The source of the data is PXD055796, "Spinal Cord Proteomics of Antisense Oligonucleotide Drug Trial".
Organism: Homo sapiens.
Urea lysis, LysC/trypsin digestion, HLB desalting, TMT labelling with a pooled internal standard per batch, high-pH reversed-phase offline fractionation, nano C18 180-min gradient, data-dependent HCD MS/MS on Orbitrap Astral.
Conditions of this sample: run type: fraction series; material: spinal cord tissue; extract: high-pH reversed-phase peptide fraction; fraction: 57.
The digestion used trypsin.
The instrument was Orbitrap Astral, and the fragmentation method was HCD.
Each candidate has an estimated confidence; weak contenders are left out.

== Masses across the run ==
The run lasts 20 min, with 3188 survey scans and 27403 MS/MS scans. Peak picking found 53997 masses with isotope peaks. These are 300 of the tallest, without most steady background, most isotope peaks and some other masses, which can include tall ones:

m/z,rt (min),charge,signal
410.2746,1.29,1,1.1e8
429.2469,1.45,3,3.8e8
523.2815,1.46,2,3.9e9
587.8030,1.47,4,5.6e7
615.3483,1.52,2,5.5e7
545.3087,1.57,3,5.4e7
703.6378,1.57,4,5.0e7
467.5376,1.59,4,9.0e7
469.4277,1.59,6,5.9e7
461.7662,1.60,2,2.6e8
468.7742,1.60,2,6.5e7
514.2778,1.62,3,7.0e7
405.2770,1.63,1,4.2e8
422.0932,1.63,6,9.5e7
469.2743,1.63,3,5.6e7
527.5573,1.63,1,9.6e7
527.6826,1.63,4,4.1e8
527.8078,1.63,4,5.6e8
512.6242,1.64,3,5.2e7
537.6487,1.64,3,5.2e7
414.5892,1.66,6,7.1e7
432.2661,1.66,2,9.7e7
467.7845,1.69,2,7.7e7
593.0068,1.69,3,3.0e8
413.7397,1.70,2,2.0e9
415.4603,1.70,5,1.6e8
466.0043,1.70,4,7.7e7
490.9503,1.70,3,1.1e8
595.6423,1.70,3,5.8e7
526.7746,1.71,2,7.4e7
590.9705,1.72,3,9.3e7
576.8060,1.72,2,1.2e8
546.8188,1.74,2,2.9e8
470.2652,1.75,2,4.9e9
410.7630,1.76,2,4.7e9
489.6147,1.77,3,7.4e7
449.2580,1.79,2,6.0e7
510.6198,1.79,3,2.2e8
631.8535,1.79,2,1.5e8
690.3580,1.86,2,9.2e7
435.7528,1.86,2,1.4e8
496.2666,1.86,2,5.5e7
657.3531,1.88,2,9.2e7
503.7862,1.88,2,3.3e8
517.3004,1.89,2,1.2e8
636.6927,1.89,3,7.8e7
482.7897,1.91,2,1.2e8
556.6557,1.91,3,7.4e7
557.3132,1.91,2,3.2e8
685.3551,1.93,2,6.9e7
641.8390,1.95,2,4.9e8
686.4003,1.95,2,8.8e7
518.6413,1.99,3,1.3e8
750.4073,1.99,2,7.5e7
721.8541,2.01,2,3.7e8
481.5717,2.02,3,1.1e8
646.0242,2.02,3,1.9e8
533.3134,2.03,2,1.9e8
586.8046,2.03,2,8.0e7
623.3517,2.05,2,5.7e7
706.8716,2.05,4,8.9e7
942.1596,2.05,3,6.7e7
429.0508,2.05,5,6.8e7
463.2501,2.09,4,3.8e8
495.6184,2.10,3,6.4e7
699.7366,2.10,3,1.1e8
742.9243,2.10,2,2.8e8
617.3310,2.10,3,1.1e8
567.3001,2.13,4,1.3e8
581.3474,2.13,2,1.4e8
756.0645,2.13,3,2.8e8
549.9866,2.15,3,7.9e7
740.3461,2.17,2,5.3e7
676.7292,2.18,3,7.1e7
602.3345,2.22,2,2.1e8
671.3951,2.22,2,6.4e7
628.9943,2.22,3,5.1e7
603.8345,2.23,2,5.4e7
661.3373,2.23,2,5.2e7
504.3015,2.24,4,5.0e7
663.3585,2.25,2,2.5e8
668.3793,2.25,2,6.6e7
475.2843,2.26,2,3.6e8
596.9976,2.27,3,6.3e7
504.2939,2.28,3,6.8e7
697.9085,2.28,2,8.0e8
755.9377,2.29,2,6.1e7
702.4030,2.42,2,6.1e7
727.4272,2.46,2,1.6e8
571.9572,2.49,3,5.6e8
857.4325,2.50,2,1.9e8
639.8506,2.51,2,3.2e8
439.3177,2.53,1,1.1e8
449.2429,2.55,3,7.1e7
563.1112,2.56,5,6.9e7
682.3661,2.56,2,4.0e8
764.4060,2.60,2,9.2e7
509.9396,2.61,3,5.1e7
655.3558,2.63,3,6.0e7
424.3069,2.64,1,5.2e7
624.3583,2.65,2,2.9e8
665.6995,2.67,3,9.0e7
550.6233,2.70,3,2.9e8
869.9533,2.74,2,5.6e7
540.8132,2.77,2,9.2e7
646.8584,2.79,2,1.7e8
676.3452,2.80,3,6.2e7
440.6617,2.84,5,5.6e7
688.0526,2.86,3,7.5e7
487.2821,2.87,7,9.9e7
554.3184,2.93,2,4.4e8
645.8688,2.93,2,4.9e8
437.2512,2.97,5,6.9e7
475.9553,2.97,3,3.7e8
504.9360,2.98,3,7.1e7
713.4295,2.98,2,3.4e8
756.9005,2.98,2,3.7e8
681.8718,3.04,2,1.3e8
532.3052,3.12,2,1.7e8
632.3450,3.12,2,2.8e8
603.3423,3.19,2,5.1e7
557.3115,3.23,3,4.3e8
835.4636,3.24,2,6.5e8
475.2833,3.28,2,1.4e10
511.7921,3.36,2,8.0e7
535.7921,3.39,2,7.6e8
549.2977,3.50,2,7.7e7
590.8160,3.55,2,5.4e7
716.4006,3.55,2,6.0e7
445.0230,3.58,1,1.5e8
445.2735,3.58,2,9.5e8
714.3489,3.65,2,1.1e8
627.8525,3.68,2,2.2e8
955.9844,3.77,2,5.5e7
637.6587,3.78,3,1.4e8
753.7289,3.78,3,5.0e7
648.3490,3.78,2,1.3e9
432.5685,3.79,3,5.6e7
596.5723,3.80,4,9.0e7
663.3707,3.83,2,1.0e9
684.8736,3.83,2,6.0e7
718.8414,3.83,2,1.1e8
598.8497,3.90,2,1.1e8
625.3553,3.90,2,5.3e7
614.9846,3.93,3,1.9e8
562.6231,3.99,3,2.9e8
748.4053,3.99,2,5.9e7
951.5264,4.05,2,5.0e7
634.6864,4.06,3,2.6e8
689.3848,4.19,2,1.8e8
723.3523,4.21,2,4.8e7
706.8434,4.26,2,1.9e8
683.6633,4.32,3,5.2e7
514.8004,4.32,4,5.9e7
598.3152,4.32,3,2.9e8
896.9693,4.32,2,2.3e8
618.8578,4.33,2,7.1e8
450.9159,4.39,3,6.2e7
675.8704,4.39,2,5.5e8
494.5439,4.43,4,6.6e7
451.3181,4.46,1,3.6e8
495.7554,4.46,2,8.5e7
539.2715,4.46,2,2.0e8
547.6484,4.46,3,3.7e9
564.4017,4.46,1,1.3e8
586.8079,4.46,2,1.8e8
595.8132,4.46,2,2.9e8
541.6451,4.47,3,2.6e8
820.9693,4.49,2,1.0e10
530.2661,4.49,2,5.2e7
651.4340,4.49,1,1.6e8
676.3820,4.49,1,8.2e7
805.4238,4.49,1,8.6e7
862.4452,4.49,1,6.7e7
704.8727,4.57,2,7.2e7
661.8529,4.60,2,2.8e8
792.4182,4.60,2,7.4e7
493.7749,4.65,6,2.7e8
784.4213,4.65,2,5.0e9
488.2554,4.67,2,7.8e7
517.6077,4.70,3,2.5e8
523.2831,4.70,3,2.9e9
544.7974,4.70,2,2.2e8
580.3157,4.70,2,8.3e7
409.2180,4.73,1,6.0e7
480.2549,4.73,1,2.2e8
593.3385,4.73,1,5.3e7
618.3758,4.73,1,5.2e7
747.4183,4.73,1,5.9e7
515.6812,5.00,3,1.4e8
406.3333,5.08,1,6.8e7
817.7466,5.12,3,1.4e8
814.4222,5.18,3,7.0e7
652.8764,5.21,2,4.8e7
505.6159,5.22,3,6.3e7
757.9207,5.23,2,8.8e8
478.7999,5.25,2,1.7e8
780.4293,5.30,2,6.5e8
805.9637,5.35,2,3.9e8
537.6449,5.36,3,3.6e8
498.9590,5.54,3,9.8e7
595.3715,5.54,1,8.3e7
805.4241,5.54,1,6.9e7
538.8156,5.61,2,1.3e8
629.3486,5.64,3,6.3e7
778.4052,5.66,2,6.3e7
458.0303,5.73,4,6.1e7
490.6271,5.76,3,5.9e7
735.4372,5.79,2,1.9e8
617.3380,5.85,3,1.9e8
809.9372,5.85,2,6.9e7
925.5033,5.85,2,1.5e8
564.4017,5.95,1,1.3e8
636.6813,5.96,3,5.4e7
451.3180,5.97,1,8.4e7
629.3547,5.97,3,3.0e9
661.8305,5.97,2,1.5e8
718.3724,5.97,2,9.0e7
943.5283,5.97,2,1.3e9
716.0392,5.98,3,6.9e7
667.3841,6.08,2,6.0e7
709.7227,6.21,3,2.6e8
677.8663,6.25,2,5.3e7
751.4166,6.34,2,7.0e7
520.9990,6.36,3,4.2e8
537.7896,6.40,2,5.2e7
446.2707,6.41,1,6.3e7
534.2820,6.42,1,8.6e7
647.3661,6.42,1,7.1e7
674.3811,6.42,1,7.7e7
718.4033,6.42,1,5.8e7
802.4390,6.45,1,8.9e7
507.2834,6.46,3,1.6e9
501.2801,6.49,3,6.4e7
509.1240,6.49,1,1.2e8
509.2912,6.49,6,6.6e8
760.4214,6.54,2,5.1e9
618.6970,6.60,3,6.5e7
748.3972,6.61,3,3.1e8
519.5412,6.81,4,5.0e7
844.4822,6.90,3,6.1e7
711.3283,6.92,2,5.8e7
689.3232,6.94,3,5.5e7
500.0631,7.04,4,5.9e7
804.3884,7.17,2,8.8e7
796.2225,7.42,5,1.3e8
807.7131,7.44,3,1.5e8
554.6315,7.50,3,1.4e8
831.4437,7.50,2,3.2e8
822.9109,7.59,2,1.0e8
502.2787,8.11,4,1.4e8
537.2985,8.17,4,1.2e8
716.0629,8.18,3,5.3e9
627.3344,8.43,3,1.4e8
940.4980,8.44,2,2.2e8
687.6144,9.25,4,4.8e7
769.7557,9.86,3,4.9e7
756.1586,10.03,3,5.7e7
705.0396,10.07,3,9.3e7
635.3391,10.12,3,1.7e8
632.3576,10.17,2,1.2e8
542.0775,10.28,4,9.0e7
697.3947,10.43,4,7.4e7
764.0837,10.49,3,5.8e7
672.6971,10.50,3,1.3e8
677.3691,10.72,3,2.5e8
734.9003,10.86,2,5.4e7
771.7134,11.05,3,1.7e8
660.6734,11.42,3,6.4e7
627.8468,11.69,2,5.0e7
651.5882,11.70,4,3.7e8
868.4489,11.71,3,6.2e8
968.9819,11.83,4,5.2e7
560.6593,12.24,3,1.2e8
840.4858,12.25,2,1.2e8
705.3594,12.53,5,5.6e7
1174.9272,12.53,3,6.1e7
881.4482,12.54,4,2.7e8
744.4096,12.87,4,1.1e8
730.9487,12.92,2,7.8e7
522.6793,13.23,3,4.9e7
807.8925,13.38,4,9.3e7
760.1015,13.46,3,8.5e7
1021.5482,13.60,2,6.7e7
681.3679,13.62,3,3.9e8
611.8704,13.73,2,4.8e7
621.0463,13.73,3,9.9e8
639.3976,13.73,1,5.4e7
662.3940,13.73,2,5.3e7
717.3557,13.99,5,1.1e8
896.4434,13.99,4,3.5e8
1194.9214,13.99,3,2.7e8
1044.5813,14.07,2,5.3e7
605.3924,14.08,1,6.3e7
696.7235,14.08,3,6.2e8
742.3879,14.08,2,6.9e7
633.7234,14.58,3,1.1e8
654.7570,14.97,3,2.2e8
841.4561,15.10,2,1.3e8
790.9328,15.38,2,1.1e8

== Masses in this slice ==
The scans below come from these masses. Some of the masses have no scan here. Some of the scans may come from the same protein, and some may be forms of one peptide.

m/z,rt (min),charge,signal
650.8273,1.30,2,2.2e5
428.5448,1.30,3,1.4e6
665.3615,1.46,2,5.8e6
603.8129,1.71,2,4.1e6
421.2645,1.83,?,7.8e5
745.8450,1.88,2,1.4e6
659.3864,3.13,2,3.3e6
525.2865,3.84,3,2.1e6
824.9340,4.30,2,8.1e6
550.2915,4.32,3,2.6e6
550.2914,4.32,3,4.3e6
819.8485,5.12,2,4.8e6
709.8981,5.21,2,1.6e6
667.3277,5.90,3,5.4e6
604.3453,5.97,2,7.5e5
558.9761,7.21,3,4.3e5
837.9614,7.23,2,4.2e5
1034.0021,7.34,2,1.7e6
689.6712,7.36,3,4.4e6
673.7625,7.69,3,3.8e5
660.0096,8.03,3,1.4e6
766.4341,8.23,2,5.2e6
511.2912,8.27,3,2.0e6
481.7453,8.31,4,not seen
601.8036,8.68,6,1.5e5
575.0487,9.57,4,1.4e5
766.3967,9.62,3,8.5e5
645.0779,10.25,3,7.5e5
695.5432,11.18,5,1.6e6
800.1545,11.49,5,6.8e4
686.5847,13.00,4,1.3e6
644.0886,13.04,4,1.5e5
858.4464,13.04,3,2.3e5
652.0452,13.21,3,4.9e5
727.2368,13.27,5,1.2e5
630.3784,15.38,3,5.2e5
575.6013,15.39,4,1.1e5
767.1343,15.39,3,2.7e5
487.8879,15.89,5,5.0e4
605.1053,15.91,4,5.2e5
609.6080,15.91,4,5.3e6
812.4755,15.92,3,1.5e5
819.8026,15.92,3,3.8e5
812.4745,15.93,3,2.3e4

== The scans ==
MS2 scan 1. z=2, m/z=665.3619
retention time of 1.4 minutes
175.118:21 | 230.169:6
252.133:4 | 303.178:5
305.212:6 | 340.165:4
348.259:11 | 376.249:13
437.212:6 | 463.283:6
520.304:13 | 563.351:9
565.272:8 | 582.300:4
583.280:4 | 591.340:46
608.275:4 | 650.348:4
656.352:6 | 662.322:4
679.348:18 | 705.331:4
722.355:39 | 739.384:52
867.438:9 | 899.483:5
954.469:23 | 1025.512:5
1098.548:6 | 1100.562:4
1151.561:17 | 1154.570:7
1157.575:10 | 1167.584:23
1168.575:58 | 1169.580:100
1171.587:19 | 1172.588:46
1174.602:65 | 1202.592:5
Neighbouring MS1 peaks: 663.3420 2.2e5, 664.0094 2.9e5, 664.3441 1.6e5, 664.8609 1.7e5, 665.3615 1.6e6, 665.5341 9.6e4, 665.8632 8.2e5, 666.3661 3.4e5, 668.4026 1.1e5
Annotation:
y1 +R	175.118
y2 +Q	303.178
y7	739.384
y9 +GA	867.438
y10 +S	954.469
b1 +[TMTpro]-A	376.249
b2 +S	463.283
b3 +G	520.304
b4 +A	591.340
b8	899.483
y7-NH3	722.355
a1	348.259
prec-H2O++	656.352
int. PPG	252.133
int. PPGGQ	437.212
int. PPGGQQ	565.272
intact tag	305.212
Hits: {"[TMTpro]-ASGAPPGGQQR": "99%"}

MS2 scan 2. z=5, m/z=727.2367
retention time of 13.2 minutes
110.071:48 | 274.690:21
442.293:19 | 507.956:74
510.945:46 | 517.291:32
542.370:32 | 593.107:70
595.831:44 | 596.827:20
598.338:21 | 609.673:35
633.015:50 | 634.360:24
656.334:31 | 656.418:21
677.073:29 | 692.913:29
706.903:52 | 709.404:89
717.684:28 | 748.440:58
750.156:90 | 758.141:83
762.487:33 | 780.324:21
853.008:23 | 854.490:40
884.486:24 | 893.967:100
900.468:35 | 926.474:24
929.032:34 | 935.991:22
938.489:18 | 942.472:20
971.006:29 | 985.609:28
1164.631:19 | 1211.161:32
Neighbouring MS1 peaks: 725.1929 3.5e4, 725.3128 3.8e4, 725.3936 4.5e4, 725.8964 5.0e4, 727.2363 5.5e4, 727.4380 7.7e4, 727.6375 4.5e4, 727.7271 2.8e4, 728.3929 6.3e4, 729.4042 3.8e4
Annotation:
y4++	542.370
y6++ +NN	656.418
y8++ +LV	762.487
y12++	985.609
b7++	706.903
b8+++ +H	517.291
b11+++ +LYA	633.015
b6-NH3++	634.360
imm H	110.071
Hits: {"[TMTpro]-DDFK[TMTpro]GLQHLYALVLVNNK[TMTpro]ISK[TMTpro]": "90%"}

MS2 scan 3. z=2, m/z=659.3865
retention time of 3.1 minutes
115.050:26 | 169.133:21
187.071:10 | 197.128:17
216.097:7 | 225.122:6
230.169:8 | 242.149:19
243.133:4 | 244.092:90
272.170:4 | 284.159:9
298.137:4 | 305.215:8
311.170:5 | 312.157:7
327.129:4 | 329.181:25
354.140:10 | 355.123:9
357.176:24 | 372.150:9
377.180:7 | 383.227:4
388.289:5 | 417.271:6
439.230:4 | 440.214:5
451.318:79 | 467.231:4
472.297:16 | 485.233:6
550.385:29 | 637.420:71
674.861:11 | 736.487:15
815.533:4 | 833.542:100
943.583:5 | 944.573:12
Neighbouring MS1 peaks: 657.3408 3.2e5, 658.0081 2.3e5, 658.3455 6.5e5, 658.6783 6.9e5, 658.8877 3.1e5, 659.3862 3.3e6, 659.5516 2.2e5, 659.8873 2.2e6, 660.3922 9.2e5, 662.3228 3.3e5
Annotation:
y1 +K[TMTpro]	451.318
y2 +V	550.385
y3 +S	637.420
y4 +V	736.487
y5 +P	833.542
y5++	417.271
b2 +GG	115.050
b3 +E	244.092
b4 +I	357.176
b5 +Q	485.233
y5-H2O	815.533
y6-H2O	943.583
y6-NH3	944.573
y6-H2O++	472.297
a3	216.097
a4	329.181
int. PV-CO	169.133
int. GE	187.071
int. PV	197.128
int. EI-H2O	225.122
int. IQ	242.149
int. EI	243.133
int. PVS	284.159
int. PVSV	383.227
intact tag	305.215
Hits: {"GGEIQPVSVK[TMTpro]": "99%"}

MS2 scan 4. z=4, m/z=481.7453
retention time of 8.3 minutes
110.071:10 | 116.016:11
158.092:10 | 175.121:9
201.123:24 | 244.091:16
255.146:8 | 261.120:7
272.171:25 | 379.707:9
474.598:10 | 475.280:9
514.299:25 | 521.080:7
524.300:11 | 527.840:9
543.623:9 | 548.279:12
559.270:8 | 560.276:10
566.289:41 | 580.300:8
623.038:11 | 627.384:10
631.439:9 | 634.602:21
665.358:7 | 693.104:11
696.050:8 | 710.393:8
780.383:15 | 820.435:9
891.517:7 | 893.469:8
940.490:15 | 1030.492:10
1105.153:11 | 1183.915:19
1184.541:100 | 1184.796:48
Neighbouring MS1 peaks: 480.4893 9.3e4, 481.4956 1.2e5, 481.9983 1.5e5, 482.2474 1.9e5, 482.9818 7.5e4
Annotation:
y1 +R	175.121
y2 +P	272.171
y4 +LE	514.299
y5 +L	627.384
y8 +NEC[Carbamidomethyl]	1030.492
b2 +[TMTpro]-TC[Carbamidomethyl]	566.289
b3 +V	665.358
b4 +D	780.383
b5 +I	893.469
y1-NH3	158.092
y2-NH3	255.146
b2-H2O	548.279
Hits: {"[TMTpro]-TC[Carbamidomethyl]VDINEC[Carbamidomethyl]LLEPR via the M+1 peak": "99%"}

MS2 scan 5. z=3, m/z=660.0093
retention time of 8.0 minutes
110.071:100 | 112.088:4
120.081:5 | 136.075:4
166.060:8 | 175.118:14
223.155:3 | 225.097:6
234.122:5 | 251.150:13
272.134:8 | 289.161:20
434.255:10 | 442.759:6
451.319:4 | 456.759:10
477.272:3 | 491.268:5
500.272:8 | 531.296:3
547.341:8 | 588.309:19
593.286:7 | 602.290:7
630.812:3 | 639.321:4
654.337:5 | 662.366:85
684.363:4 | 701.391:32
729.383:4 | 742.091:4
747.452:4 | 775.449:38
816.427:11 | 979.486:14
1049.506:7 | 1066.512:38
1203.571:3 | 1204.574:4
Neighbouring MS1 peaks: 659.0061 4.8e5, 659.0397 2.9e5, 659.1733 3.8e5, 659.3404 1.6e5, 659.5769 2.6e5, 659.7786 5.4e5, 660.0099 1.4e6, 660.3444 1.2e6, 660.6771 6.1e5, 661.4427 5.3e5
Annotation:
y1 +R	175.118
y2 +N	289.161
y5 +GIE	588.309
y6 +L	701.391
y7 +D	816.427
y8 +Y	979.486
y9 +S	1066.512
y10 +H	1203.571
y10++	602.290
b1 +[TMTpro]-E	434.255
b2 +L	547.341
b3 +D	662.366
b4 +L	775.449
b5++ +H	456.759
b6++ +S	500.272
b8++ +YD	639.321
y2-NH3	272.134
y6-NH3	684.363
y10-H2O++	593.286
b6-H2O++	491.268
a4	747.452
prec-NH3+++	654.337
int. LH-CO	223.155
int. HS	225.097
int. LH	251.150
imm H	110.071
imm R-NH3	112.088
imm Y	136.075
y10 13C	1204.574
Hits: {"[TMTpro]-ELDLHSYDLGIENR": "99%"}

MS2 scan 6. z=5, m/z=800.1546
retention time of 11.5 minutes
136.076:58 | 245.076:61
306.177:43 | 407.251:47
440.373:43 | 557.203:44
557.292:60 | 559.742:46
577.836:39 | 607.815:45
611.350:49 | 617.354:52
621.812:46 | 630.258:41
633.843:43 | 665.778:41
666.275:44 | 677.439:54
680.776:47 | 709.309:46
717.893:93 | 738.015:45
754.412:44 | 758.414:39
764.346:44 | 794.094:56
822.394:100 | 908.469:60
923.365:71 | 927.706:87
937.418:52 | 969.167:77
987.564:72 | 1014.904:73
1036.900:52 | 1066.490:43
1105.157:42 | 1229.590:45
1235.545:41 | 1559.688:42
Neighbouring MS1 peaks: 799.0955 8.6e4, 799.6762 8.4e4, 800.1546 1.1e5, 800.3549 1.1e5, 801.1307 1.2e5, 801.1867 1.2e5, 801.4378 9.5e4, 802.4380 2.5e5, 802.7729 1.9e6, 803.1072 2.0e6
Annotation:
y2 +C[Carbamidomethyl]K[TMTpro]	611.350
y2++	306.177
y3 +F	758.414
y19++	1235.545
b3 +[TMTpro]-C[Carbamidomethyl]ED	709.309
b4 +I	822.394
b5 +D	937.418
imm Y	136.076
Hits: {"[TMTpro]-C[Carbamidomethyl]EDIDEC[Carbamidomethyl]STIPGIC[Carbamidomethyl]EGGEC[Carbamidomethyl]TNTVSSYFC[Carbamidomethyl]K[TMTpro]": "60%"}

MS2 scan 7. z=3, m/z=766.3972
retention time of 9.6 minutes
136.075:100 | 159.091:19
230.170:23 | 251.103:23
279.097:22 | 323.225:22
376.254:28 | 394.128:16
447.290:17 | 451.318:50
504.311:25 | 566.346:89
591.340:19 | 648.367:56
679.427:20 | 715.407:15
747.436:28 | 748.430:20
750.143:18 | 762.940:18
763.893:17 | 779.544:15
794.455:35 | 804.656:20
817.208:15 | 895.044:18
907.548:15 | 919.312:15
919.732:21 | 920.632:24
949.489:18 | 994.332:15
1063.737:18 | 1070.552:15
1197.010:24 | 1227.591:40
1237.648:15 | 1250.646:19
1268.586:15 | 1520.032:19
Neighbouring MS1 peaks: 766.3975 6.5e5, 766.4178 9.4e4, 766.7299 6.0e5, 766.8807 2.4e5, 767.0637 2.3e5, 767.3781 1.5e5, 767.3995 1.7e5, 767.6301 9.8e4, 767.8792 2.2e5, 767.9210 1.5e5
Annotation:
y1 +K[TMTpro]	451.318
y2 +D	566.346
y3 +L	679.427
y4 +D	794.455
y5 +L	907.548
b1 +[TMTpro]-A	376.254
b2 +A	447.290
b3 +G	504.311
b4 +S	591.340
b5 +G	648.367
b6 +V	747.436
b8 +SD	949.489
b10 +YD	1227.591
int. DY-CO	251.103
int. DY	279.097
int. DYD	394.128
imm Y	136.075
Hits: {"[TMTpro]-AAGSGVSDYDYLDLDK[TMTpro]": "99%"}

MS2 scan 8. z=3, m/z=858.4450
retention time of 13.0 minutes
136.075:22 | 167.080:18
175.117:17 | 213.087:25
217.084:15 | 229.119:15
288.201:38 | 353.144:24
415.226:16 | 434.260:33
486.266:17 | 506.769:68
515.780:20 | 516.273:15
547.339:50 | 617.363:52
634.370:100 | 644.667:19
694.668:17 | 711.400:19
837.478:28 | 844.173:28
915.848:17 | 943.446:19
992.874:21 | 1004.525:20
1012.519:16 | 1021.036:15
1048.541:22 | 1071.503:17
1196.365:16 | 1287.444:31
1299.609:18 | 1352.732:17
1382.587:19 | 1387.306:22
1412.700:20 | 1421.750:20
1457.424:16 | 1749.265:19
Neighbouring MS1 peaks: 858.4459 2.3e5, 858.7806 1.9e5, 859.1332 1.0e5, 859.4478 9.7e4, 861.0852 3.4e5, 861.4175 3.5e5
Annotation:
y1 +R	175.117
y2 +L	288.201
y5 +ISE	617.363
y8 +N[Ammonia-loss]ND	943.446
y9 +Q	1071.503
y11 +DL	1299.609
y12 +L	1412.700
b1 +[TMTpro]-E	434.260
b2 +I	547.339
b3 +S	634.370
b7	1048.541
y4-H2O	486.266
int. PD	213.087
int. LD	229.119
Hits: {"[TMTpro]-EISPDTTLLDLQN[Ammonia-loss]NDISELR": "35%", "[TMTpro]-EISPDTTLLDLQNN[Ammonia-loss]DISELR": "35%"}

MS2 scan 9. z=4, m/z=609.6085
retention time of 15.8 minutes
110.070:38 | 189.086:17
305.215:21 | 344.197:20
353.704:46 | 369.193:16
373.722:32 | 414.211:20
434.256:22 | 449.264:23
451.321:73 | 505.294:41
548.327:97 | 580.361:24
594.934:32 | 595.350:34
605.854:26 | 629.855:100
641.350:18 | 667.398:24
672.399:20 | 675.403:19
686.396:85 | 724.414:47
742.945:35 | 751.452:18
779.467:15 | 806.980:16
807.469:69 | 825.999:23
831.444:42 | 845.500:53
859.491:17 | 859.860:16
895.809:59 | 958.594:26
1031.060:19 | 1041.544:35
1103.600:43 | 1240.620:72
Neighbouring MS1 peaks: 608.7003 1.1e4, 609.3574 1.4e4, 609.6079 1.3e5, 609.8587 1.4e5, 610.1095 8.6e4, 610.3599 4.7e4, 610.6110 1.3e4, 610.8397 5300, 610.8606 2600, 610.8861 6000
Annotation:
y1 +K[TMTpro]	451.321
y2 +E	580.361
y3 +S	667.398
y4 +G	724.414
b1 +[TMTpro]-E	434.256
b2 +A	505.294
b4 +IG	675.403
b6 +AV	845.500
b7 +I	958.594
b8++ +H	548.327
b9++ +Y	629.855
b10++ +L	686.396
b11++ +L	742.945
b12++ +Q	806.980
y4-H2O++	353.704
int. IHY	414.211
imm H	110.070
intact tag	305.215
Hits: {"[TMTpro]-EAIGAVIHYLLQVGSEK[TMTpro]": "99%"}

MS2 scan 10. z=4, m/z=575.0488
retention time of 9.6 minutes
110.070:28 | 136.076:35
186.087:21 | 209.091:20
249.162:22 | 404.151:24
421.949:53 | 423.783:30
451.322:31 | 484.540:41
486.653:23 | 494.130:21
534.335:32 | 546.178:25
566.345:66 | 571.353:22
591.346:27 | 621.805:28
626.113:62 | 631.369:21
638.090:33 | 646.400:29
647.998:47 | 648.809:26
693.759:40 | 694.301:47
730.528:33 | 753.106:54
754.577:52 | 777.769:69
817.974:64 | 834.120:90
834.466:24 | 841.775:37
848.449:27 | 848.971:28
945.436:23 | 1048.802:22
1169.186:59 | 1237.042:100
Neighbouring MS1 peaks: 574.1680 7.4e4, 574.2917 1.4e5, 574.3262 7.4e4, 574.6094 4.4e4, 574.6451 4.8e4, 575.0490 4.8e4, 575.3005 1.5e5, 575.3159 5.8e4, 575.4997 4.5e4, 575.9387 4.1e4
Same neutral mass as scan 7, at another charge and at about the same time. Shared peaks include that scan's b4, y1 and y2.
Annotation:
y1 +K[TMTpro]	451.322
y2 +D	566.345
b4	591.346
b7 +GVS	834.466
imm Y	136.076
Hits: {"[TMTpro]-AAGSGVSDYDYLDLDK[TMTpro]": "90%"}

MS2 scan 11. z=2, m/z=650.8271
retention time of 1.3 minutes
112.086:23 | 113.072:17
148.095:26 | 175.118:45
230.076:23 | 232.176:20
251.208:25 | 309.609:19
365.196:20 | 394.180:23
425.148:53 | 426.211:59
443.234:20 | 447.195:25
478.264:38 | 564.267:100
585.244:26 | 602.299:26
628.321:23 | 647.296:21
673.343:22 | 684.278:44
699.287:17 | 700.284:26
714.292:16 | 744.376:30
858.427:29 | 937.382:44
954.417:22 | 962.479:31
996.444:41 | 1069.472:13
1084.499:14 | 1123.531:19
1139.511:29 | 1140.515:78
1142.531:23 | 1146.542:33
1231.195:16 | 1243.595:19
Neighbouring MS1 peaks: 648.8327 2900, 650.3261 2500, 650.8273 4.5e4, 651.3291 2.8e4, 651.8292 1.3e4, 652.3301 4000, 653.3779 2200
Annotation:
y1 +R	175.118
y4 +PNG	443.234
y6 +AN	628.321
b2 +[TMTpro]-C[Carbamidomethyl]H	602.299
b3 +A	673.343
b4 +A	744.376
b5 +N	858.427
y4-NH3	426.211
int. HAAN	394.180
imm R-NH3	112.086
Hits: {"[TMTpro]-C[Carbamidomethyl]HAANPNGR": "98%"}

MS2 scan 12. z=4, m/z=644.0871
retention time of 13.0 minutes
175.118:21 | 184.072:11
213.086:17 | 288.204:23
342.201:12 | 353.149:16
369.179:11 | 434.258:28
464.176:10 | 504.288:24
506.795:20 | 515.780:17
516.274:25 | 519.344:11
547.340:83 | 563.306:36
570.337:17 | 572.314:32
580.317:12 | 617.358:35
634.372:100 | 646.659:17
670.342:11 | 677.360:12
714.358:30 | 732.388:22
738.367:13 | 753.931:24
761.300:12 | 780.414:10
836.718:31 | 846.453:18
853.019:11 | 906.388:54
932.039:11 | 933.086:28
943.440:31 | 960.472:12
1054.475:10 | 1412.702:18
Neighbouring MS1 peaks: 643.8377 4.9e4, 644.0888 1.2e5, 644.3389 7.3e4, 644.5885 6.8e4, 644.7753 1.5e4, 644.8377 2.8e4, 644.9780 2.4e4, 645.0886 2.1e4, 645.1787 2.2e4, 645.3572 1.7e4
Annotation:
y1 +R	175.118
y2 +L	288.204
y5 +ISE	617.358
y6 +D	732.388
y8 +NN	960.472
y12	1412.702
b1 +[TMTpro]-E	434.258
b2 +I	547.340
b3 +S	634.372
b5 +PD	846.453
y8-NH3	943.440
y9-NH3	1054.475
a2	519.344
int. PD	213.086
int. LLD	342.201
Hits: {"[TMTpro]-EISPDTTLLDLQ[Ammonia-loss]NNDISELR": "55%", "[TMTpro]-EISPDTTLLDLQN[Ammonia-loss]NDISELR": "10%", "[TMTpro]-EISPDTTLLDLQNN[Ammonia-loss]DISELR": "10%"}

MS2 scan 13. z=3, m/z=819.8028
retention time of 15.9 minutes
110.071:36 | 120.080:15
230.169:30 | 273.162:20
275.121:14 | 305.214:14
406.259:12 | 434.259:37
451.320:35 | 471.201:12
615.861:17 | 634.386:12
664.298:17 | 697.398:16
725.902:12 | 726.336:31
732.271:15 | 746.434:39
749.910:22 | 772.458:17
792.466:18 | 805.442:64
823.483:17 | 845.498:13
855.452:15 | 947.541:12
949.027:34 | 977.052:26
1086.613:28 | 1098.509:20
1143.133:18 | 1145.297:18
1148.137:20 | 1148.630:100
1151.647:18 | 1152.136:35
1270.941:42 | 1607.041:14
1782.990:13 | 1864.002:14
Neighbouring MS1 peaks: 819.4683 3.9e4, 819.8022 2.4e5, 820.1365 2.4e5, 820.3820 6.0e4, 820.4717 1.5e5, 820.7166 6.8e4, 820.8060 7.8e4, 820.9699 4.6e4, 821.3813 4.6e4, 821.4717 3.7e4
Annotation:
y1 +K[TMTpro]	451.320
y7	1086.613
y13	1782.990
y15++ +IG	977.052
b1 +[TMTpro]-E	434.259
b5	746.434
b6 +V	845.498
a1	406.259
imm H	110.071
intact tag	305.214
Hits: {"[TMTpro]-EAIGAVIHYLLQVGSEK[TMTpro] with a sodium ion in place of a proton (+21.982 Da); the site is not settled": "40%"}

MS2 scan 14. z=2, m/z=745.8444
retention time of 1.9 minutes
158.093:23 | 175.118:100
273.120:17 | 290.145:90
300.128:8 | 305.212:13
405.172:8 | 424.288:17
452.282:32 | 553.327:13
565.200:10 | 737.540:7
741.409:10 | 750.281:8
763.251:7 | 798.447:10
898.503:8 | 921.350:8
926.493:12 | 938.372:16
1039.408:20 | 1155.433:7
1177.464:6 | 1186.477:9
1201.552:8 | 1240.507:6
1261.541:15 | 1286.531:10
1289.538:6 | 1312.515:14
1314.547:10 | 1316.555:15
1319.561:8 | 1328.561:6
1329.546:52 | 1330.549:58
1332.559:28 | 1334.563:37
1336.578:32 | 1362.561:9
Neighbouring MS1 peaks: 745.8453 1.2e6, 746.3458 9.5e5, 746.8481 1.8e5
Annotation:
y1 +R	175.118
y2 +D	290.145
y3 +N[Deamidated]	405.172
y4 +C[Carbamidomethyl]	565.200
y6 +GQ	750.281
y8 +ST	938.372
y9 +T	1039.408
b1 +[TMTpro]-F	452.282
b2 +T	553.327
b4 +ST	741.409
b6 +GQ	926.493
b8 +C[Carbamidomethyl]N[Deamidated]	1201.552
b9 +D	1316.555
y1-NH3	158.093
y2-NH3	273.120
y8-NH3	921.350
a1	424.288
intact tag	305.212
Hits: {"[TMTpro]-FTSTGQC[Carbamidomethyl]N[Deamidated]DR": "99%"}

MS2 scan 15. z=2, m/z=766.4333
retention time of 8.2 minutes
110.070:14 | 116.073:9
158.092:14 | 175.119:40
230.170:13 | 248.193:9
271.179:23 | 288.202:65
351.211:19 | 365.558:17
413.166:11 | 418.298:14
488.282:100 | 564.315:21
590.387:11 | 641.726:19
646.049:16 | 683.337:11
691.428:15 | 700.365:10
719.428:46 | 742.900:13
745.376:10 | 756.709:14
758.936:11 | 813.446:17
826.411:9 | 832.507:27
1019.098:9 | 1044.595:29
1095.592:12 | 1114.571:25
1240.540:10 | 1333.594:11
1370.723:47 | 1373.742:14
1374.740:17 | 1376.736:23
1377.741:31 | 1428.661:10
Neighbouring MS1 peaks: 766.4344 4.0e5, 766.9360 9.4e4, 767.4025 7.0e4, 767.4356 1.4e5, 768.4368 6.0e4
Annotation:
y1 +R	175.119
y2 +L	288.202
y4 +AE	488.282
y6 +PD	700.365
y7 +L	813.446
y10 +ATE	1114.571
b1 +[TMTpro]-L	418.298
b3 +AT	590.387
b4 +E	719.428
b5 +L	832.507
b7 +PD	1044.595
y1-NH3	158.092
y2-NH3	271.179
y6-NH3	683.337
a4	691.428
int. PDAE	413.166
Hits: {"[TMTpro]-LATELPDAELR": "99%"}

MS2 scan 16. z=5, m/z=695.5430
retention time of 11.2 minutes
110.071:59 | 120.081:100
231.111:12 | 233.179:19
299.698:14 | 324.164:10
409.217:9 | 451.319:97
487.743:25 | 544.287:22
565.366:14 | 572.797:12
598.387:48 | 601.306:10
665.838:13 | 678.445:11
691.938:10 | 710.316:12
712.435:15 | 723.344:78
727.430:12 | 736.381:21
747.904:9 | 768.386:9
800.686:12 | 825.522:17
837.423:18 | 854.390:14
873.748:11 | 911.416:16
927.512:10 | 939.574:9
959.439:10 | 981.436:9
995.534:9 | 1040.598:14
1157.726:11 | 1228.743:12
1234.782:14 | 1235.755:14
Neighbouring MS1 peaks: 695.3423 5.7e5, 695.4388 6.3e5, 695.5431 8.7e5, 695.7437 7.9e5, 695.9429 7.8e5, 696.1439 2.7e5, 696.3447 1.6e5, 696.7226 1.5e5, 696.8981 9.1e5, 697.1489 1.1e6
Annotation:
y1 +K[TMTpro]	451.319
y2 +F	598.387
y2++	299.698
y3 +E	727.430
y5 +AE	927.512
y6 +L	1040.598
y10++	747.904
b5	736.381
b6 +T	837.423
b7++ +H	487.743
b8++ +L	544.287
b9++ +G	572.797
b10++ +G	601.306
b11++ +E	665.838
b12++ +D	723.344
b14++ +FD	854.390
b16-NH3++	981.436
prec-NH3^5	691.938
int. VSH	324.164
int. THLG	409.217
imm H	110.071
imm F	120.081
Hits: {"[TMTpro]-STAGDTHLGGEDFDN[Deamidated]RMVSHLAEEFK[TMTpro] via the M+1 peak": "85%"}

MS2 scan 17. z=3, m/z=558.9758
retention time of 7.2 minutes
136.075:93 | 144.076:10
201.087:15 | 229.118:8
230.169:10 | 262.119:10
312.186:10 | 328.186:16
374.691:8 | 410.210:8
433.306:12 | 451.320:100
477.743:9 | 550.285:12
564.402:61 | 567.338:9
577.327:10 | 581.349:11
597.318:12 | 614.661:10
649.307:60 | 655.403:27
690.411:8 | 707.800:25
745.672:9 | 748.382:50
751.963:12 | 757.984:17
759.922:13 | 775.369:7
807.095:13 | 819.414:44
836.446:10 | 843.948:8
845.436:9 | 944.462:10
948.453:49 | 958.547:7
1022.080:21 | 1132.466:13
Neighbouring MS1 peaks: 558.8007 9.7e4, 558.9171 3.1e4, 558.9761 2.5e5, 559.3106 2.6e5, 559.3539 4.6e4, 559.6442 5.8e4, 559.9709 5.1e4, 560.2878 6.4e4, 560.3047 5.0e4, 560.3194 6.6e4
Annotation:
y1 +K[TMTpro]	451.320
y2 +L	564.402
b3 +[TMTpro]-DDN	649.307
b4 +V	748.382
b5 +A	819.414
b6 +E	948.453
y1-H2O	433.306
int. AE	201.087
imm Y	136.075
Hits: {"[TMTpro]-DDNVAEYLK[TMTpro]": "99%"}

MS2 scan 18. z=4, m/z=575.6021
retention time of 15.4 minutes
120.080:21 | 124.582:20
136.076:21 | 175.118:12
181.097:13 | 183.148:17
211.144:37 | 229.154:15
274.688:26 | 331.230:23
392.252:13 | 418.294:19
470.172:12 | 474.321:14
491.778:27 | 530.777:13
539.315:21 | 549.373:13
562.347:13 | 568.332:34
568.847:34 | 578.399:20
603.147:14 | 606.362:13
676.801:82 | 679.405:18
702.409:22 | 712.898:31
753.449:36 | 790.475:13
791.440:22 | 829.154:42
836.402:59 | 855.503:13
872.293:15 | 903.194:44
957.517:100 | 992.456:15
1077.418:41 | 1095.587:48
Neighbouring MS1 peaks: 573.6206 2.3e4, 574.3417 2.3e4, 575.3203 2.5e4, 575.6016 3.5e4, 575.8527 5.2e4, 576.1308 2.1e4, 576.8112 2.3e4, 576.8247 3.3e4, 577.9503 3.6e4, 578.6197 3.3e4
Annotation:
y2++ +PK[TMTpro]	274.688
y3++ +I	331.230
b1 +[TMTpro]-S	392.252
b2 +F	539.315
b4 +LT	753.449
imm F	120.080
imm Y	136.076
Hits: {"[TMTpro]-SFLTTYQVLALPIPK[TMTpro]": "90%"}

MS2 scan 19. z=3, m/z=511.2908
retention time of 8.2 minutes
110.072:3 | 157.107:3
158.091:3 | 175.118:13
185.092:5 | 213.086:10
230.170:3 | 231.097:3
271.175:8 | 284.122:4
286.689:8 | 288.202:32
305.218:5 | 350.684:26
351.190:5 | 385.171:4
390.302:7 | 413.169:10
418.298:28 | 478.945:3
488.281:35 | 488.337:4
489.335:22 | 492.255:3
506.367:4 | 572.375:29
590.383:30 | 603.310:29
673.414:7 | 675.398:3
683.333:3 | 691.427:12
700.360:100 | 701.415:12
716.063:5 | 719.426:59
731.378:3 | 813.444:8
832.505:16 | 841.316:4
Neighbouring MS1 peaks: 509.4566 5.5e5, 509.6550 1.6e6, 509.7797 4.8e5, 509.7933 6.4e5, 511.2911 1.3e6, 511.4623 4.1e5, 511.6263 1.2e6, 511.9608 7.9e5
Same neutral mass as scan 15, at another charge and at about the same time. The peaks in common include scan 15's b3, b4, b5, y1, y2, y4, y6 and y7.
Annotation:
y1 +R	175.118
y2 +L	288.202
y4 +AE	488.281
y5 +D	603.310
y6 +P	700.360
y6++	350.684
y7 +L	813.444
b1 +[TMTpro]-L	418.298
b2 +A	489.335
b3 +T	590.383
b4 +E	719.426
b5 +L	832.505
y1-H2O	157.107
y1-NH3	158.091
y2-NH3	271.175
y6-NH3	683.333
b3-H2O	572.375
b4-H2O	701.415
a1	390.302
a4	691.427
int. PD-CO	185.092
int. PD	213.086
int. TE	231.097
int. PDA	284.122
Hits: {"[TMTpro]-LATELPDAELR": "99%"}

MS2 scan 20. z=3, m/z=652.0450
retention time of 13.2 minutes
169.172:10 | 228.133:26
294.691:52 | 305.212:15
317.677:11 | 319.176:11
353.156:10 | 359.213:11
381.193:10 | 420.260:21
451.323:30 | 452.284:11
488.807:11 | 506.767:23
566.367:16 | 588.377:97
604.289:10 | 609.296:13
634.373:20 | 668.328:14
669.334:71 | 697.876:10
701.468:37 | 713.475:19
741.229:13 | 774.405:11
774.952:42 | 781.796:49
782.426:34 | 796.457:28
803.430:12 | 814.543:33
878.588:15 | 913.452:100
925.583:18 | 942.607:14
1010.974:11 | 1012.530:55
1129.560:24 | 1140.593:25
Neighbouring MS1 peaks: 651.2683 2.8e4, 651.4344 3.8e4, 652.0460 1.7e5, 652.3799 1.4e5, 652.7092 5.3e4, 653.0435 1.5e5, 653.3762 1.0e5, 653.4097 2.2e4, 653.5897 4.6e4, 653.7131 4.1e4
Annotation:
y1 +K[TMTpro]	451.323
y2 +H	588.377
y2++	294.691
y3 +L	701.468
y4 +L	814.543
y5 +Q	942.607
b1 +[TMTpro]-F	452.284
b3 +C[Carbamidomethyl]G	669.334
b4 +L	782.426
b5 +M	913.452
b6 +V	1012.530
b7 +Q	1140.593
y5-NH3	925.583
int. VQ	228.133
Hits: {"[TMTpro]-FC[Carbamidomethyl]GLMVQLLHK[TMTpro]": "99%"}

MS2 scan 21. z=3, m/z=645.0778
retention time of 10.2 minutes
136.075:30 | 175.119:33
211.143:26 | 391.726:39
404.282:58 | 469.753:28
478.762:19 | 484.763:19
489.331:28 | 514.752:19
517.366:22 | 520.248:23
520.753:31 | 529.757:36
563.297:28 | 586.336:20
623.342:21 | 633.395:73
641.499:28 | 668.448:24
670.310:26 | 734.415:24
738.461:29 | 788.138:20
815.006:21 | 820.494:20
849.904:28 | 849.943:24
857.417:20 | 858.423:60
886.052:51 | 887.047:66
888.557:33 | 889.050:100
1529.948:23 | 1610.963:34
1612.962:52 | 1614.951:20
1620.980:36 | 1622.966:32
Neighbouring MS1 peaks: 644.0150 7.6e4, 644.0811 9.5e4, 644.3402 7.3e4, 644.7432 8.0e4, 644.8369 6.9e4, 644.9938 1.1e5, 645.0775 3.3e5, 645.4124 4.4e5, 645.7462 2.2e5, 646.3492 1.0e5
Annotation:
y1 +R	175.119
y6	668.448
y11	1529.948
b1 +[TMTpro]-V	404.282
b4 +SGW	734.415
b6++ +VK[TMTpro]	633.395
b8++ +PI	738.461
Hits: {"[TMTpro]-VSGWVK[TMTpro]PIIIGR": "75%"}

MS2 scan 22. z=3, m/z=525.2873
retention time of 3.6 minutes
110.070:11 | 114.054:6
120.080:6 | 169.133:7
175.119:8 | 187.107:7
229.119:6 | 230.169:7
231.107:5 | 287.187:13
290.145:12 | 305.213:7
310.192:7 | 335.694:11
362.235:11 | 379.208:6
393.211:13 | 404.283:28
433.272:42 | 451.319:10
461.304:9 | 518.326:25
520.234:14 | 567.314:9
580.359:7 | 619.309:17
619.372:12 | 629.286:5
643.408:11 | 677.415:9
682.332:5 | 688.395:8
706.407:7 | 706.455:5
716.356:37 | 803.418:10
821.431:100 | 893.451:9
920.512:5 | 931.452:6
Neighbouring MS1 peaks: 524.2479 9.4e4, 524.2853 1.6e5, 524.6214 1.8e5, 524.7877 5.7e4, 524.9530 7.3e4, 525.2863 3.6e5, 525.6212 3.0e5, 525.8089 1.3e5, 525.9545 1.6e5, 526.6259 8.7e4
Annotation:
y1 +R	175.119
y2 +D	290.145
y4 +TE	520.234
y5 +V	619.309
y6 +P	716.356
y8 +NT	931.452
b1 +[TMTpro]-G	362.235
b2 +A	433.272
b4 +PL	643.408
intact tag	305.213
Hits: {"[TMTpro]-GAPLNTPVTEDR": "99%"}

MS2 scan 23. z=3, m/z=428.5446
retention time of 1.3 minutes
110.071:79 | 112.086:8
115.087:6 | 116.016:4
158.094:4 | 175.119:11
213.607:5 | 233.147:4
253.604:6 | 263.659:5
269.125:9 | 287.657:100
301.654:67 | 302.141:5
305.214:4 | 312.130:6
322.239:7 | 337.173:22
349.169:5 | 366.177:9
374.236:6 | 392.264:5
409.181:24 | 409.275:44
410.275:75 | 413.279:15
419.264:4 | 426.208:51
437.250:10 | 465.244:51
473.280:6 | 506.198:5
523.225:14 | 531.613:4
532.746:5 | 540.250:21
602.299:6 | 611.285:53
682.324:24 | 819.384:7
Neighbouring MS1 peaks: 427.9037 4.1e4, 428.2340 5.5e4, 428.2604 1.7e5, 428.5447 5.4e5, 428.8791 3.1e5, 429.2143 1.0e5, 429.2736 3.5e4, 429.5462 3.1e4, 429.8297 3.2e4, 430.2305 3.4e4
Relative to scan 11, this peptide measures about 17.03 Da lighter. The peaks in common include that scan's b2 and y1. Shifted by that mass: that scan's y4 to 426.208, y6 to 611.285.
Annotation:
y1 +R	175.119
y4 +PN[Ammonia-loss]G	426.208
y4++	213.607
y5 +N	540.250
y6 +A	611.285
y7 +A	682.324
y8 +H	819.384
b1 +[TMTpro]-C[Carbamidomethyl]	465.244
b2 +H	602.299
b2++	301.654
b3++ +A	337.173
y1-NH3	158.094
y3-NH3	312.130
y4-NH3	409.181
y5-NH3	523.225
a1	437.250
imm H	110.071
imm R-NH3	112.086
intact tag	305.214
Hits: {"[TMTpro]-C[Carbamidomethyl]HAANPN[Ammonia-loss]GR": "75%"}

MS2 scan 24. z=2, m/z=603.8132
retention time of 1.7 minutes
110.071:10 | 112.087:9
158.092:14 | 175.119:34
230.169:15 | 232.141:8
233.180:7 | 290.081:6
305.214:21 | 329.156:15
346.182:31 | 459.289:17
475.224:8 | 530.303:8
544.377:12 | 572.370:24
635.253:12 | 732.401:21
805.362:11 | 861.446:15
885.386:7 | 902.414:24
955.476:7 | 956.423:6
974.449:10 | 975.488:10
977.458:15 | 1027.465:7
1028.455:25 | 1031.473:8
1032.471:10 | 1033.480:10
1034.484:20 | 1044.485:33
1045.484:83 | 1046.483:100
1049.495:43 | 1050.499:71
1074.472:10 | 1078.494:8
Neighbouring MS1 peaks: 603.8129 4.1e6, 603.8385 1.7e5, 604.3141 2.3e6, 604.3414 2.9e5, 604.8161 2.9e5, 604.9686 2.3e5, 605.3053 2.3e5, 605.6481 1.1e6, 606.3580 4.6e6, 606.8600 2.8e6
Annotation:
y1 +R	175.119
y2 +G	232.141
y3 +N	346.182
y4 +E	475.224
y5 +C[Carbamidomethyl]	635.253
y7 +GI	805.362
b2 +[TMTpro]-PG	459.289
b3 +I	572.370
b4 +C[Carbamidomethyl]	732.401
b5 +E	861.446
b6 +N	975.488
y1-NH3	158.092
y3-NH3	329.156
a3	544.377
imm R-NH3	112.087
intact tag	305.214
Hits: {"[TMTpro]-PGIC[Carbamidomethyl]ENGR": "99%"}

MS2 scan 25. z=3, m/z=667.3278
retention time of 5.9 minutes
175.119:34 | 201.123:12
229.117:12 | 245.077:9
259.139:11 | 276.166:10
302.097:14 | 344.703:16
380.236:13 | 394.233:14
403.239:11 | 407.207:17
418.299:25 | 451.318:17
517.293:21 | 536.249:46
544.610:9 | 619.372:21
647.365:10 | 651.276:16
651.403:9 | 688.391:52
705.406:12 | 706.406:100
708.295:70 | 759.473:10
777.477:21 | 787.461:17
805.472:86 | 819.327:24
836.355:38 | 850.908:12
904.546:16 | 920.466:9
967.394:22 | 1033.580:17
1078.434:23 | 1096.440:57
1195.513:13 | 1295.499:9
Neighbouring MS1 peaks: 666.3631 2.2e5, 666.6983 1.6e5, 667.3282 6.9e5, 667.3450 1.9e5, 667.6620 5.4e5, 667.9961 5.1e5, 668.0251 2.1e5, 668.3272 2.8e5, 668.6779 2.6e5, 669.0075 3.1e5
Annotation:
y1 +R	175.119
y2 +T	276.166
y3 +M	407.207
y4 +E	536.249
y5 +D	651.276
y6 +G	708.295
y7 +Q	836.355
y8 +M	967.394
y9 +E	1096.440
y10 +V	1195.513
b1 +[TMTpro]-I	418.299
b4 +SGG	619.372
b5 +S	706.406
b6 +V	805.472
b7 +V	904.546
b8 +E	1033.580
y2-NH3	259.139
y7-NH3	819.327
y9-H2O	1078.434
b5-H2O	688.391
b6-H2O	787.461
a6	777.477
int. VE-CO	201.123
int. VE	229.117
int. DE	245.077
int. GDE	302.097
Hits: {"[TMTpro]-ISGGSVVEMQGDEMTR": "99%"}

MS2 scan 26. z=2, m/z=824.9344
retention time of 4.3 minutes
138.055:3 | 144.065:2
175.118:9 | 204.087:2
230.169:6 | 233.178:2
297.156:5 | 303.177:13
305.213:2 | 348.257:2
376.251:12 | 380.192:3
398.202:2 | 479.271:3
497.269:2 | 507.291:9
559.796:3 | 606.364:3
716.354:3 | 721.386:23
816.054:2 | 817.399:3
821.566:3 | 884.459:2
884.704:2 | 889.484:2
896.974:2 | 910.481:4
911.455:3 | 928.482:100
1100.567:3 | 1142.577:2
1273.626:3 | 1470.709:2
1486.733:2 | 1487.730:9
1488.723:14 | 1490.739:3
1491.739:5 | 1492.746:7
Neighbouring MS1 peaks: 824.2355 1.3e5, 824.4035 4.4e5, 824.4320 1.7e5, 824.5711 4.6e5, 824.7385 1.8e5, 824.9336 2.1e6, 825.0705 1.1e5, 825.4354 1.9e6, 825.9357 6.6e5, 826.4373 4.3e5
Annotation:
y1 +R	175.118
y2 +Q	303.177
y8	928.482
y10 +VD	1142.577
y11 +M	1273.626
b1 +[TMTpro]-A	376.251
b2 +M	507.291
b3 +V	606.364
b4 +D	721.386
b6 +PA	889.484
y8-H2O	910.481
y8-NH3	911.455
b8-H2O	1100.567
a1	348.257
int. PAQ	297.156
int. PAQT	398.202
int. PAQTV	497.269
intact tag	305.213
Hits: {"[TMTpro]-AMVDPAQTVEQR": "99%"}

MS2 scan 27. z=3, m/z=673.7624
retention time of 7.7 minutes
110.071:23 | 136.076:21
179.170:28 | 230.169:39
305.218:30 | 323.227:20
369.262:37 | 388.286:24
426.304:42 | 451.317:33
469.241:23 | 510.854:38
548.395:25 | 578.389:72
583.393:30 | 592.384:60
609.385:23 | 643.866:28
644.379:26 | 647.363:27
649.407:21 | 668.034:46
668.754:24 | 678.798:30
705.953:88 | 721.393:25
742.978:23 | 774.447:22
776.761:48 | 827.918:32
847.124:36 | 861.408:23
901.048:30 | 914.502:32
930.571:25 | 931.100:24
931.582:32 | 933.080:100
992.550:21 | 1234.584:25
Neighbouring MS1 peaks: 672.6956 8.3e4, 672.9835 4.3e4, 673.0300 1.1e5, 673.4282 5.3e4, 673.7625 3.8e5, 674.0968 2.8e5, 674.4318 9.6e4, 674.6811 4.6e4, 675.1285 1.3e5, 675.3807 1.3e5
Annotation:
y1 +K[TMTpro]	451.317
y3 +TG	609.385
b1++ +[TMTpro]-K[TMTpro]	369.262
b4++ +ILG	510.854
b5++ +Y	592.384
b7++ +IN	705.953
imm Y	136.076
Hits: {"[TMTpro]-K[TMTpro]ILGYINTGK[TMTpro]": "99%"}

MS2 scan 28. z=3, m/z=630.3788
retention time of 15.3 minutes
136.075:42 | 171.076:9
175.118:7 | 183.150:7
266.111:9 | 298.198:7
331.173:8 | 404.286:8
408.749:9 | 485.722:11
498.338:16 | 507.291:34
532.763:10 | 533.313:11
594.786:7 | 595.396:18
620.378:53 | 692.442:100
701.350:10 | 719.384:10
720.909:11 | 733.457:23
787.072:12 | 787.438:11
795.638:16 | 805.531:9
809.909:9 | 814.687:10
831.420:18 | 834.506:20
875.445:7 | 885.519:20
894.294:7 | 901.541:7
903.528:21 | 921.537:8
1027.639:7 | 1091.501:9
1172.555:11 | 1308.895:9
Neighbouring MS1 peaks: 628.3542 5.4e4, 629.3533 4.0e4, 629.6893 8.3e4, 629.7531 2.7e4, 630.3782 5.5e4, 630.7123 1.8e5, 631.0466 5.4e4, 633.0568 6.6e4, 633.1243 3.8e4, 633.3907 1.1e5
Annotation:
y1 +R	175.118
y4 +PLL	498.338
y5 +P	595.396
y5++	298.198
y6 +P	692.442
y7 +L	805.531
b2 +[TMTpro]-AM	507.291
b3 +L	620.378
b4 +L	733.457
b5 +T	834.506
b6 +S	921.537
b6-H2O	903.528
imm Y	136.075
Hits: {"[TMTpro]-AMLLTSYLPPPLLR": "99%"}

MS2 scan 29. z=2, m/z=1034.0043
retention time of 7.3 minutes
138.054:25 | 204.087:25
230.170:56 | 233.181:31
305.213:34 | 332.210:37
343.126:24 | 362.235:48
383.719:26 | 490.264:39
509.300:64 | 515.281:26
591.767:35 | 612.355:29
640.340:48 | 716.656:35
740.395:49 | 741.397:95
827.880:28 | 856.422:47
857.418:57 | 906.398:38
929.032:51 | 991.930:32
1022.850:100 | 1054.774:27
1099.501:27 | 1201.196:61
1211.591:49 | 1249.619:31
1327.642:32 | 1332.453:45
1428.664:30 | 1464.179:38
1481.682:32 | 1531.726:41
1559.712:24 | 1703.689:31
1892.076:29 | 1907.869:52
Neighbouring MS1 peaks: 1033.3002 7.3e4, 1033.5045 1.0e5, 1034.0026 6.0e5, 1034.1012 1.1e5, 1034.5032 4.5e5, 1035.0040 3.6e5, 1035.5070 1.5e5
Annotation:
y3 +EC[Carbamidomethyl]K[TMTpro]	740.395
y8	1211.591
b1 +[TMTpro]-G	362.235
b2 +F	509.300
b3 +M	640.340
b4 +T	741.397
b5 +N[Deamidated]	856.422
b8 +GAD	1099.501
b10 +ID	1327.642
a3	612.355
intact tag	305.213
Hits: {"[TMTpro]-GFMTN[Deamidated]GADIDEC[Carbamidomethyl]K[TMTpro]": "99%"}

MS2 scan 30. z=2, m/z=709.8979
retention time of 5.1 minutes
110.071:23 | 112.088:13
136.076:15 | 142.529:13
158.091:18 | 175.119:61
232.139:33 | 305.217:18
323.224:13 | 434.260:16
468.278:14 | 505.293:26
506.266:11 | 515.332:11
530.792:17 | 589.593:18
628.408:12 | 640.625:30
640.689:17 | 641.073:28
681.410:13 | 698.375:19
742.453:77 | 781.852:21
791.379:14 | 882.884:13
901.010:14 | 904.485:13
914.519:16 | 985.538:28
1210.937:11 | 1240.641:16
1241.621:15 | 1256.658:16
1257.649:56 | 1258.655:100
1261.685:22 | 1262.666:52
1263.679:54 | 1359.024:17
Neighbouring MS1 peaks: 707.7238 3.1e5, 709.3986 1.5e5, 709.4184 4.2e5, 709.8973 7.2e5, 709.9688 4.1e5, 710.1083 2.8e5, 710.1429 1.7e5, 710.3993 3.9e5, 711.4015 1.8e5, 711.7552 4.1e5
Annotation:
y1 +R	175.119
y5	515.332
y6 +L	628.408
y7 +N	742.453
y9 +GD	914.519
y10 +A	985.538
b1 +[TMTpro]-E	434.260
b2 +A	505.293
b5 +GDN	791.379
b6 +L	904.485
y1-NH3	158.091
imm R-NH3	112.088
Hits: {"[TMTpro]-EAGDNLGALVR": "99%"}

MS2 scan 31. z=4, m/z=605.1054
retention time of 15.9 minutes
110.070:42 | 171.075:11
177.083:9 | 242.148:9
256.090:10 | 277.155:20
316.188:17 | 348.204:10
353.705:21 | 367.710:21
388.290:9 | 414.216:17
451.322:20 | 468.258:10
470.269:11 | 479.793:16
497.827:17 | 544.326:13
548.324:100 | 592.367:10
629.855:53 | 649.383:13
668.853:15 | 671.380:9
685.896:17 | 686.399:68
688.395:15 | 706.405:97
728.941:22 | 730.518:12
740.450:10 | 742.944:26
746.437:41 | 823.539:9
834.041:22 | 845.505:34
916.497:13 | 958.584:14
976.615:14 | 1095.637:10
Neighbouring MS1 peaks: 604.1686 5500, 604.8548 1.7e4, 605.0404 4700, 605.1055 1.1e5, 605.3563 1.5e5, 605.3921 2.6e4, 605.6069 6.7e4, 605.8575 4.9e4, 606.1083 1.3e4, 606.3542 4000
Relative to scan 9, this peptide measures about 18.01 Da lighter. Shared peaks include scan 9's b6, b7, b8++, b9++, b10++, b11++ and y1. Moved by the same mass: scan 9's y3 to 649.383, y4 to 706.405.
Annotation:
y1 +K[TMTpro]	451.322
y3 +S[Dehydrated]E	649.383
y4 +G	706.405
y4++	353.705
b5	746.437
b6 +V	845.505
b7 +I	958.584
b8 +H	1095.637
b8++	548.324
b9++ +Y	629.855
b10++ +L	686.399
b11++ +L	742.944
y3-H2O++	316.188
y4-H2O	688.395
y6-NH3	916.497
int. LQ	242.148
int. GS[Dehydrated]E	256.090
int. YL	277.155
int. IHY	414.216
imm H	110.070
Hits: {"[TMTpro]-EAIGAVIHYLLQVGS[Dehydrated]EK[TMTpro]": "55%", "[TMTpro]-EAIGAVIHYLLQVGSE[Dehydrated]K[TMTpro]": "35%"}

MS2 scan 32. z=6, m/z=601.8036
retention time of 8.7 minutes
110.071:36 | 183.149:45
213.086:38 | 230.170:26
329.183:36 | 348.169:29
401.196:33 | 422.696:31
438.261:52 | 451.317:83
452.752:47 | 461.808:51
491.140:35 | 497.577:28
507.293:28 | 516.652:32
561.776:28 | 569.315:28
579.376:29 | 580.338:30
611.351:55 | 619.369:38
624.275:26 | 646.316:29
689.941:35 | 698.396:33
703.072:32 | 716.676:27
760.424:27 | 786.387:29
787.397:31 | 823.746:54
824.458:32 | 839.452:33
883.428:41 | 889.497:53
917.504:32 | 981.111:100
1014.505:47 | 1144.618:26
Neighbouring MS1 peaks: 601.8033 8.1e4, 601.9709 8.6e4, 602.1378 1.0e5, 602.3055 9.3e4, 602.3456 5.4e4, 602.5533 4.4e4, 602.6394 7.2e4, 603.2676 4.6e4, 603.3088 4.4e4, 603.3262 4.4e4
Annotation:
y1 +K[TMTpro]	451.317
y2 +C[Carbamidomethyl]	611.351
b4	619.369
y5-H2O++	452.752
Hits: {"[TMTpro]-GSGIIVGPDDSAVDMDEC[Carbamidomethyl]K[TMTpro]EPDVC[Carbamidomethyl]K[TMTpro]": "60%"}

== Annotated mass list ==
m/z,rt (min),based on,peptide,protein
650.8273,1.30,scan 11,[TMTpro]-C[Carbamidomethyl]HAANPNGR,FGB
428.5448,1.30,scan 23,[TMTpro]-C[Carbamidomethyl]HAANPN[Ammonia-loss]GR (uncertain),"FGB, if the peptide is right"
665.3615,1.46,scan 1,[TMTpro]-ASGAPPGGQQR,SYN1
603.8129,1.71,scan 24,[TMTpro]-PGIC[Carbamidomethyl]ENGR,FBN1 (or a close relative)
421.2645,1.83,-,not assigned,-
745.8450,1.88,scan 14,[TMTpro]-FTSTGQC[Carbamidomethyl]N[Deamidated]DR,FBN1
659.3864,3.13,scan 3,GGEIQPVSVK[TMTpro],HSPE1
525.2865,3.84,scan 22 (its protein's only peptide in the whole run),[TMTpro]-GAPLNTPVTEDR,ETFDH (rests on one peptide)
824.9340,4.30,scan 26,[TMTpro]-AMVDPAQTVEQR,CPT1A
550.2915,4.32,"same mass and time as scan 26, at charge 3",[TMTpro]-AMVDPAQTVEQR,CPT1A
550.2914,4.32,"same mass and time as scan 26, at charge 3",[TMTpro]-AMVDPAQTVEQR,CPT1A
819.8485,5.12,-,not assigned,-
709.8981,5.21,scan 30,[TMTpro]-EAGDNLGALVR,TUFM
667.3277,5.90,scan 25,[TMTpro]-ISGGSVVEMQGDEMTR,IDH1
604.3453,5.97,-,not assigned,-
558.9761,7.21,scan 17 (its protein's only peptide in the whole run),[TMTpro]-DDNVAEYLK[TMTpro],TMCC1 (or a close relative) (rests on one peptide)
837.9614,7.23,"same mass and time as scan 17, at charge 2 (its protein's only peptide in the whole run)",[TMTpro]-DDNVAEYLK[TMTpro],TMCC1 (or a close relative) (rests on one peptide)
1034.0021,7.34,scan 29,[TMTpro]-GFMTN[Deamidated]GADIDEC[Carbamidomethyl]K[TMTpro],FBN1
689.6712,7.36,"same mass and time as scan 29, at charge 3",[TMTpro]-GFMTN[Deamidated]GADIDEC[Carbamidomethyl]K[TMTpro],FBN1
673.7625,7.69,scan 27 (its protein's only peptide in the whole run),[TMTpro]-K[TMTpro]ILGYINTGK[TMTpro],ALDH2 (rests on one peptide)
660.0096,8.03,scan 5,[TMTpro]-ELDLHSYDLGIENR,IDH1
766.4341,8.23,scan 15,[TMTpro]-LATELPDAELR,CUL5
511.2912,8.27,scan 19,[TMTpro]-LATELPDAELR,CUL5
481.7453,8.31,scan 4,[TMTpro]-TC[Carbamidomethyl]VDINEC[Carbamidomethyl]LLEPR via the M+1 peak,FBN1
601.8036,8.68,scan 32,[TMTpro]-GSGIIVGPDDSAVDMDEC[Carbamidomethyl]K[TMTpro]EPDVC[Carbamidomethyl]K[TMTpro] (uncertain),"FBN1, if the peptide is right"
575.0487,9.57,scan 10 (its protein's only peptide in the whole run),[TMTpro]-AAGSGVSDYDYLDLDK[TMTpro],TRIM9 (rests on one peptide)
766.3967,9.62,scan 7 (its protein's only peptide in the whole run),[TMTpro]-AAGSGVSDYDYLDLDK[TMTpro],TRIM9 (rests on one peptide)
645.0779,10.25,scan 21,[TMTpro]-VSGWVK[TMTpro]PIIIGR (uncertain),"IDH1, if the peptide is right"
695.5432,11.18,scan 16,[TMTpro]-STAGDTHLGGEDFDN[Deamidated]RMVSHLAEEFK[TMTpro] via the M+1 peak,HSPA2
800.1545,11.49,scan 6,[TMTpro]-C[Carbamidomethyl]EDIDEC[Carbamidomethyl]STIPGIC[Carbamidomethyl]EGGEC[Carbamidomethyl]TNTVSSYFC[Carbamidomethyl]K[TMTpro] (uncertain),"FBN1, if the peptide is right"
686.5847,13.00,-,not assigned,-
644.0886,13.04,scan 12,[TMTpro]-EISPDTTLLDLQ[Ammonia-loss]NNDISELR (uncertain),"BGN, if the peptide is right"
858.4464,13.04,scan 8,[TMTpro]-EISPDTTLLDLQN[Ammonia-loss]NDISELR (only a guess),"BGN, if the peptide is right"
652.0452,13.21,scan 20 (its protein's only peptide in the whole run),[TMTpro]-FC[Carbamidomethyl]GLMVQLLHK[TMTpro],EMG1 (rests on one peptide)
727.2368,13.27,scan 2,[TMTpro]-DDFK[TMTpro]GLQHLYALVLVNNK[TMTpro]ISK[TMTpro],BGN
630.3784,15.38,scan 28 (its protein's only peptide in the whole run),[TMTpro]-AMLLTSYLPPPLLR,LETMD1 (rests on one peptide)
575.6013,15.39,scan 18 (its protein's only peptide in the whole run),[TMTpro]-SFLTTYQVLALPIPK[TMTpro],WSB2 (rests on one peptide)
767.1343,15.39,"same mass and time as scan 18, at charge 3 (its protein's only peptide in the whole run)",[TMTpro]-SFLTTYQVLALPIPK[TMTpro],WSB2 (rests on one peptide)
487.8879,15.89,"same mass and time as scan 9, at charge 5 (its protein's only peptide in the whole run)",[TMTpro]-EAIGAVIHYLLQVGSEK[TMTpro],NCDN (rests on one peptide)
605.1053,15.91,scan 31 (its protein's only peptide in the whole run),[TMTpro]-EAIGAVIHYLLQVGS[Dehydrated]EK[TMTpro] (site uncertain),NCDN (rests on one peptide)
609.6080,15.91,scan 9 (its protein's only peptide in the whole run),[TMTpro]-EAIGAVIHYLLQVGSEK[TMTpro],NCDN (rests on one peptide)
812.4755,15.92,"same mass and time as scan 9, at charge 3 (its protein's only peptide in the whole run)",[TMTpro]-EAIGAVIHYLLQVGSEK[TMTpro],NCDN (rests on one peptide)
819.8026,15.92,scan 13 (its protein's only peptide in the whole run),[TMTpro]-EAIGAVIHYLLQVGSEK[TMTpro] + a sodium ion in place of a proton (+21.982 Da) (site open) (only a guess),"NCDN, if the peptide is right (rests on one peptide)"
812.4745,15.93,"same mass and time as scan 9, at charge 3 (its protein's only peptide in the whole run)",[TMTpro]-EAIGAVIHYLLQVGSEK[TMTpro],NCDN (rests on one peptide)

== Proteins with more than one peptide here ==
- Scans 4, 14, 24 and 29: 4 peptides of Fibrillin-1 (FBN1, P35555). These scans cover residues 1841-1850, 1970-1982, 2299-2306 and 2395-2407 of its 2871 residues. 1 of the peptides could also come from a close relative. Scans 6 and 32 may belong here too.
- Scans 5 and 25: 2 peptides of Isocitrate dehydrogenase [NADP] cytoplasmic (IDH1, O75874). These scans cover residues 5-20 and 36-49 of its 414 residues. Scan 21 may belong here too.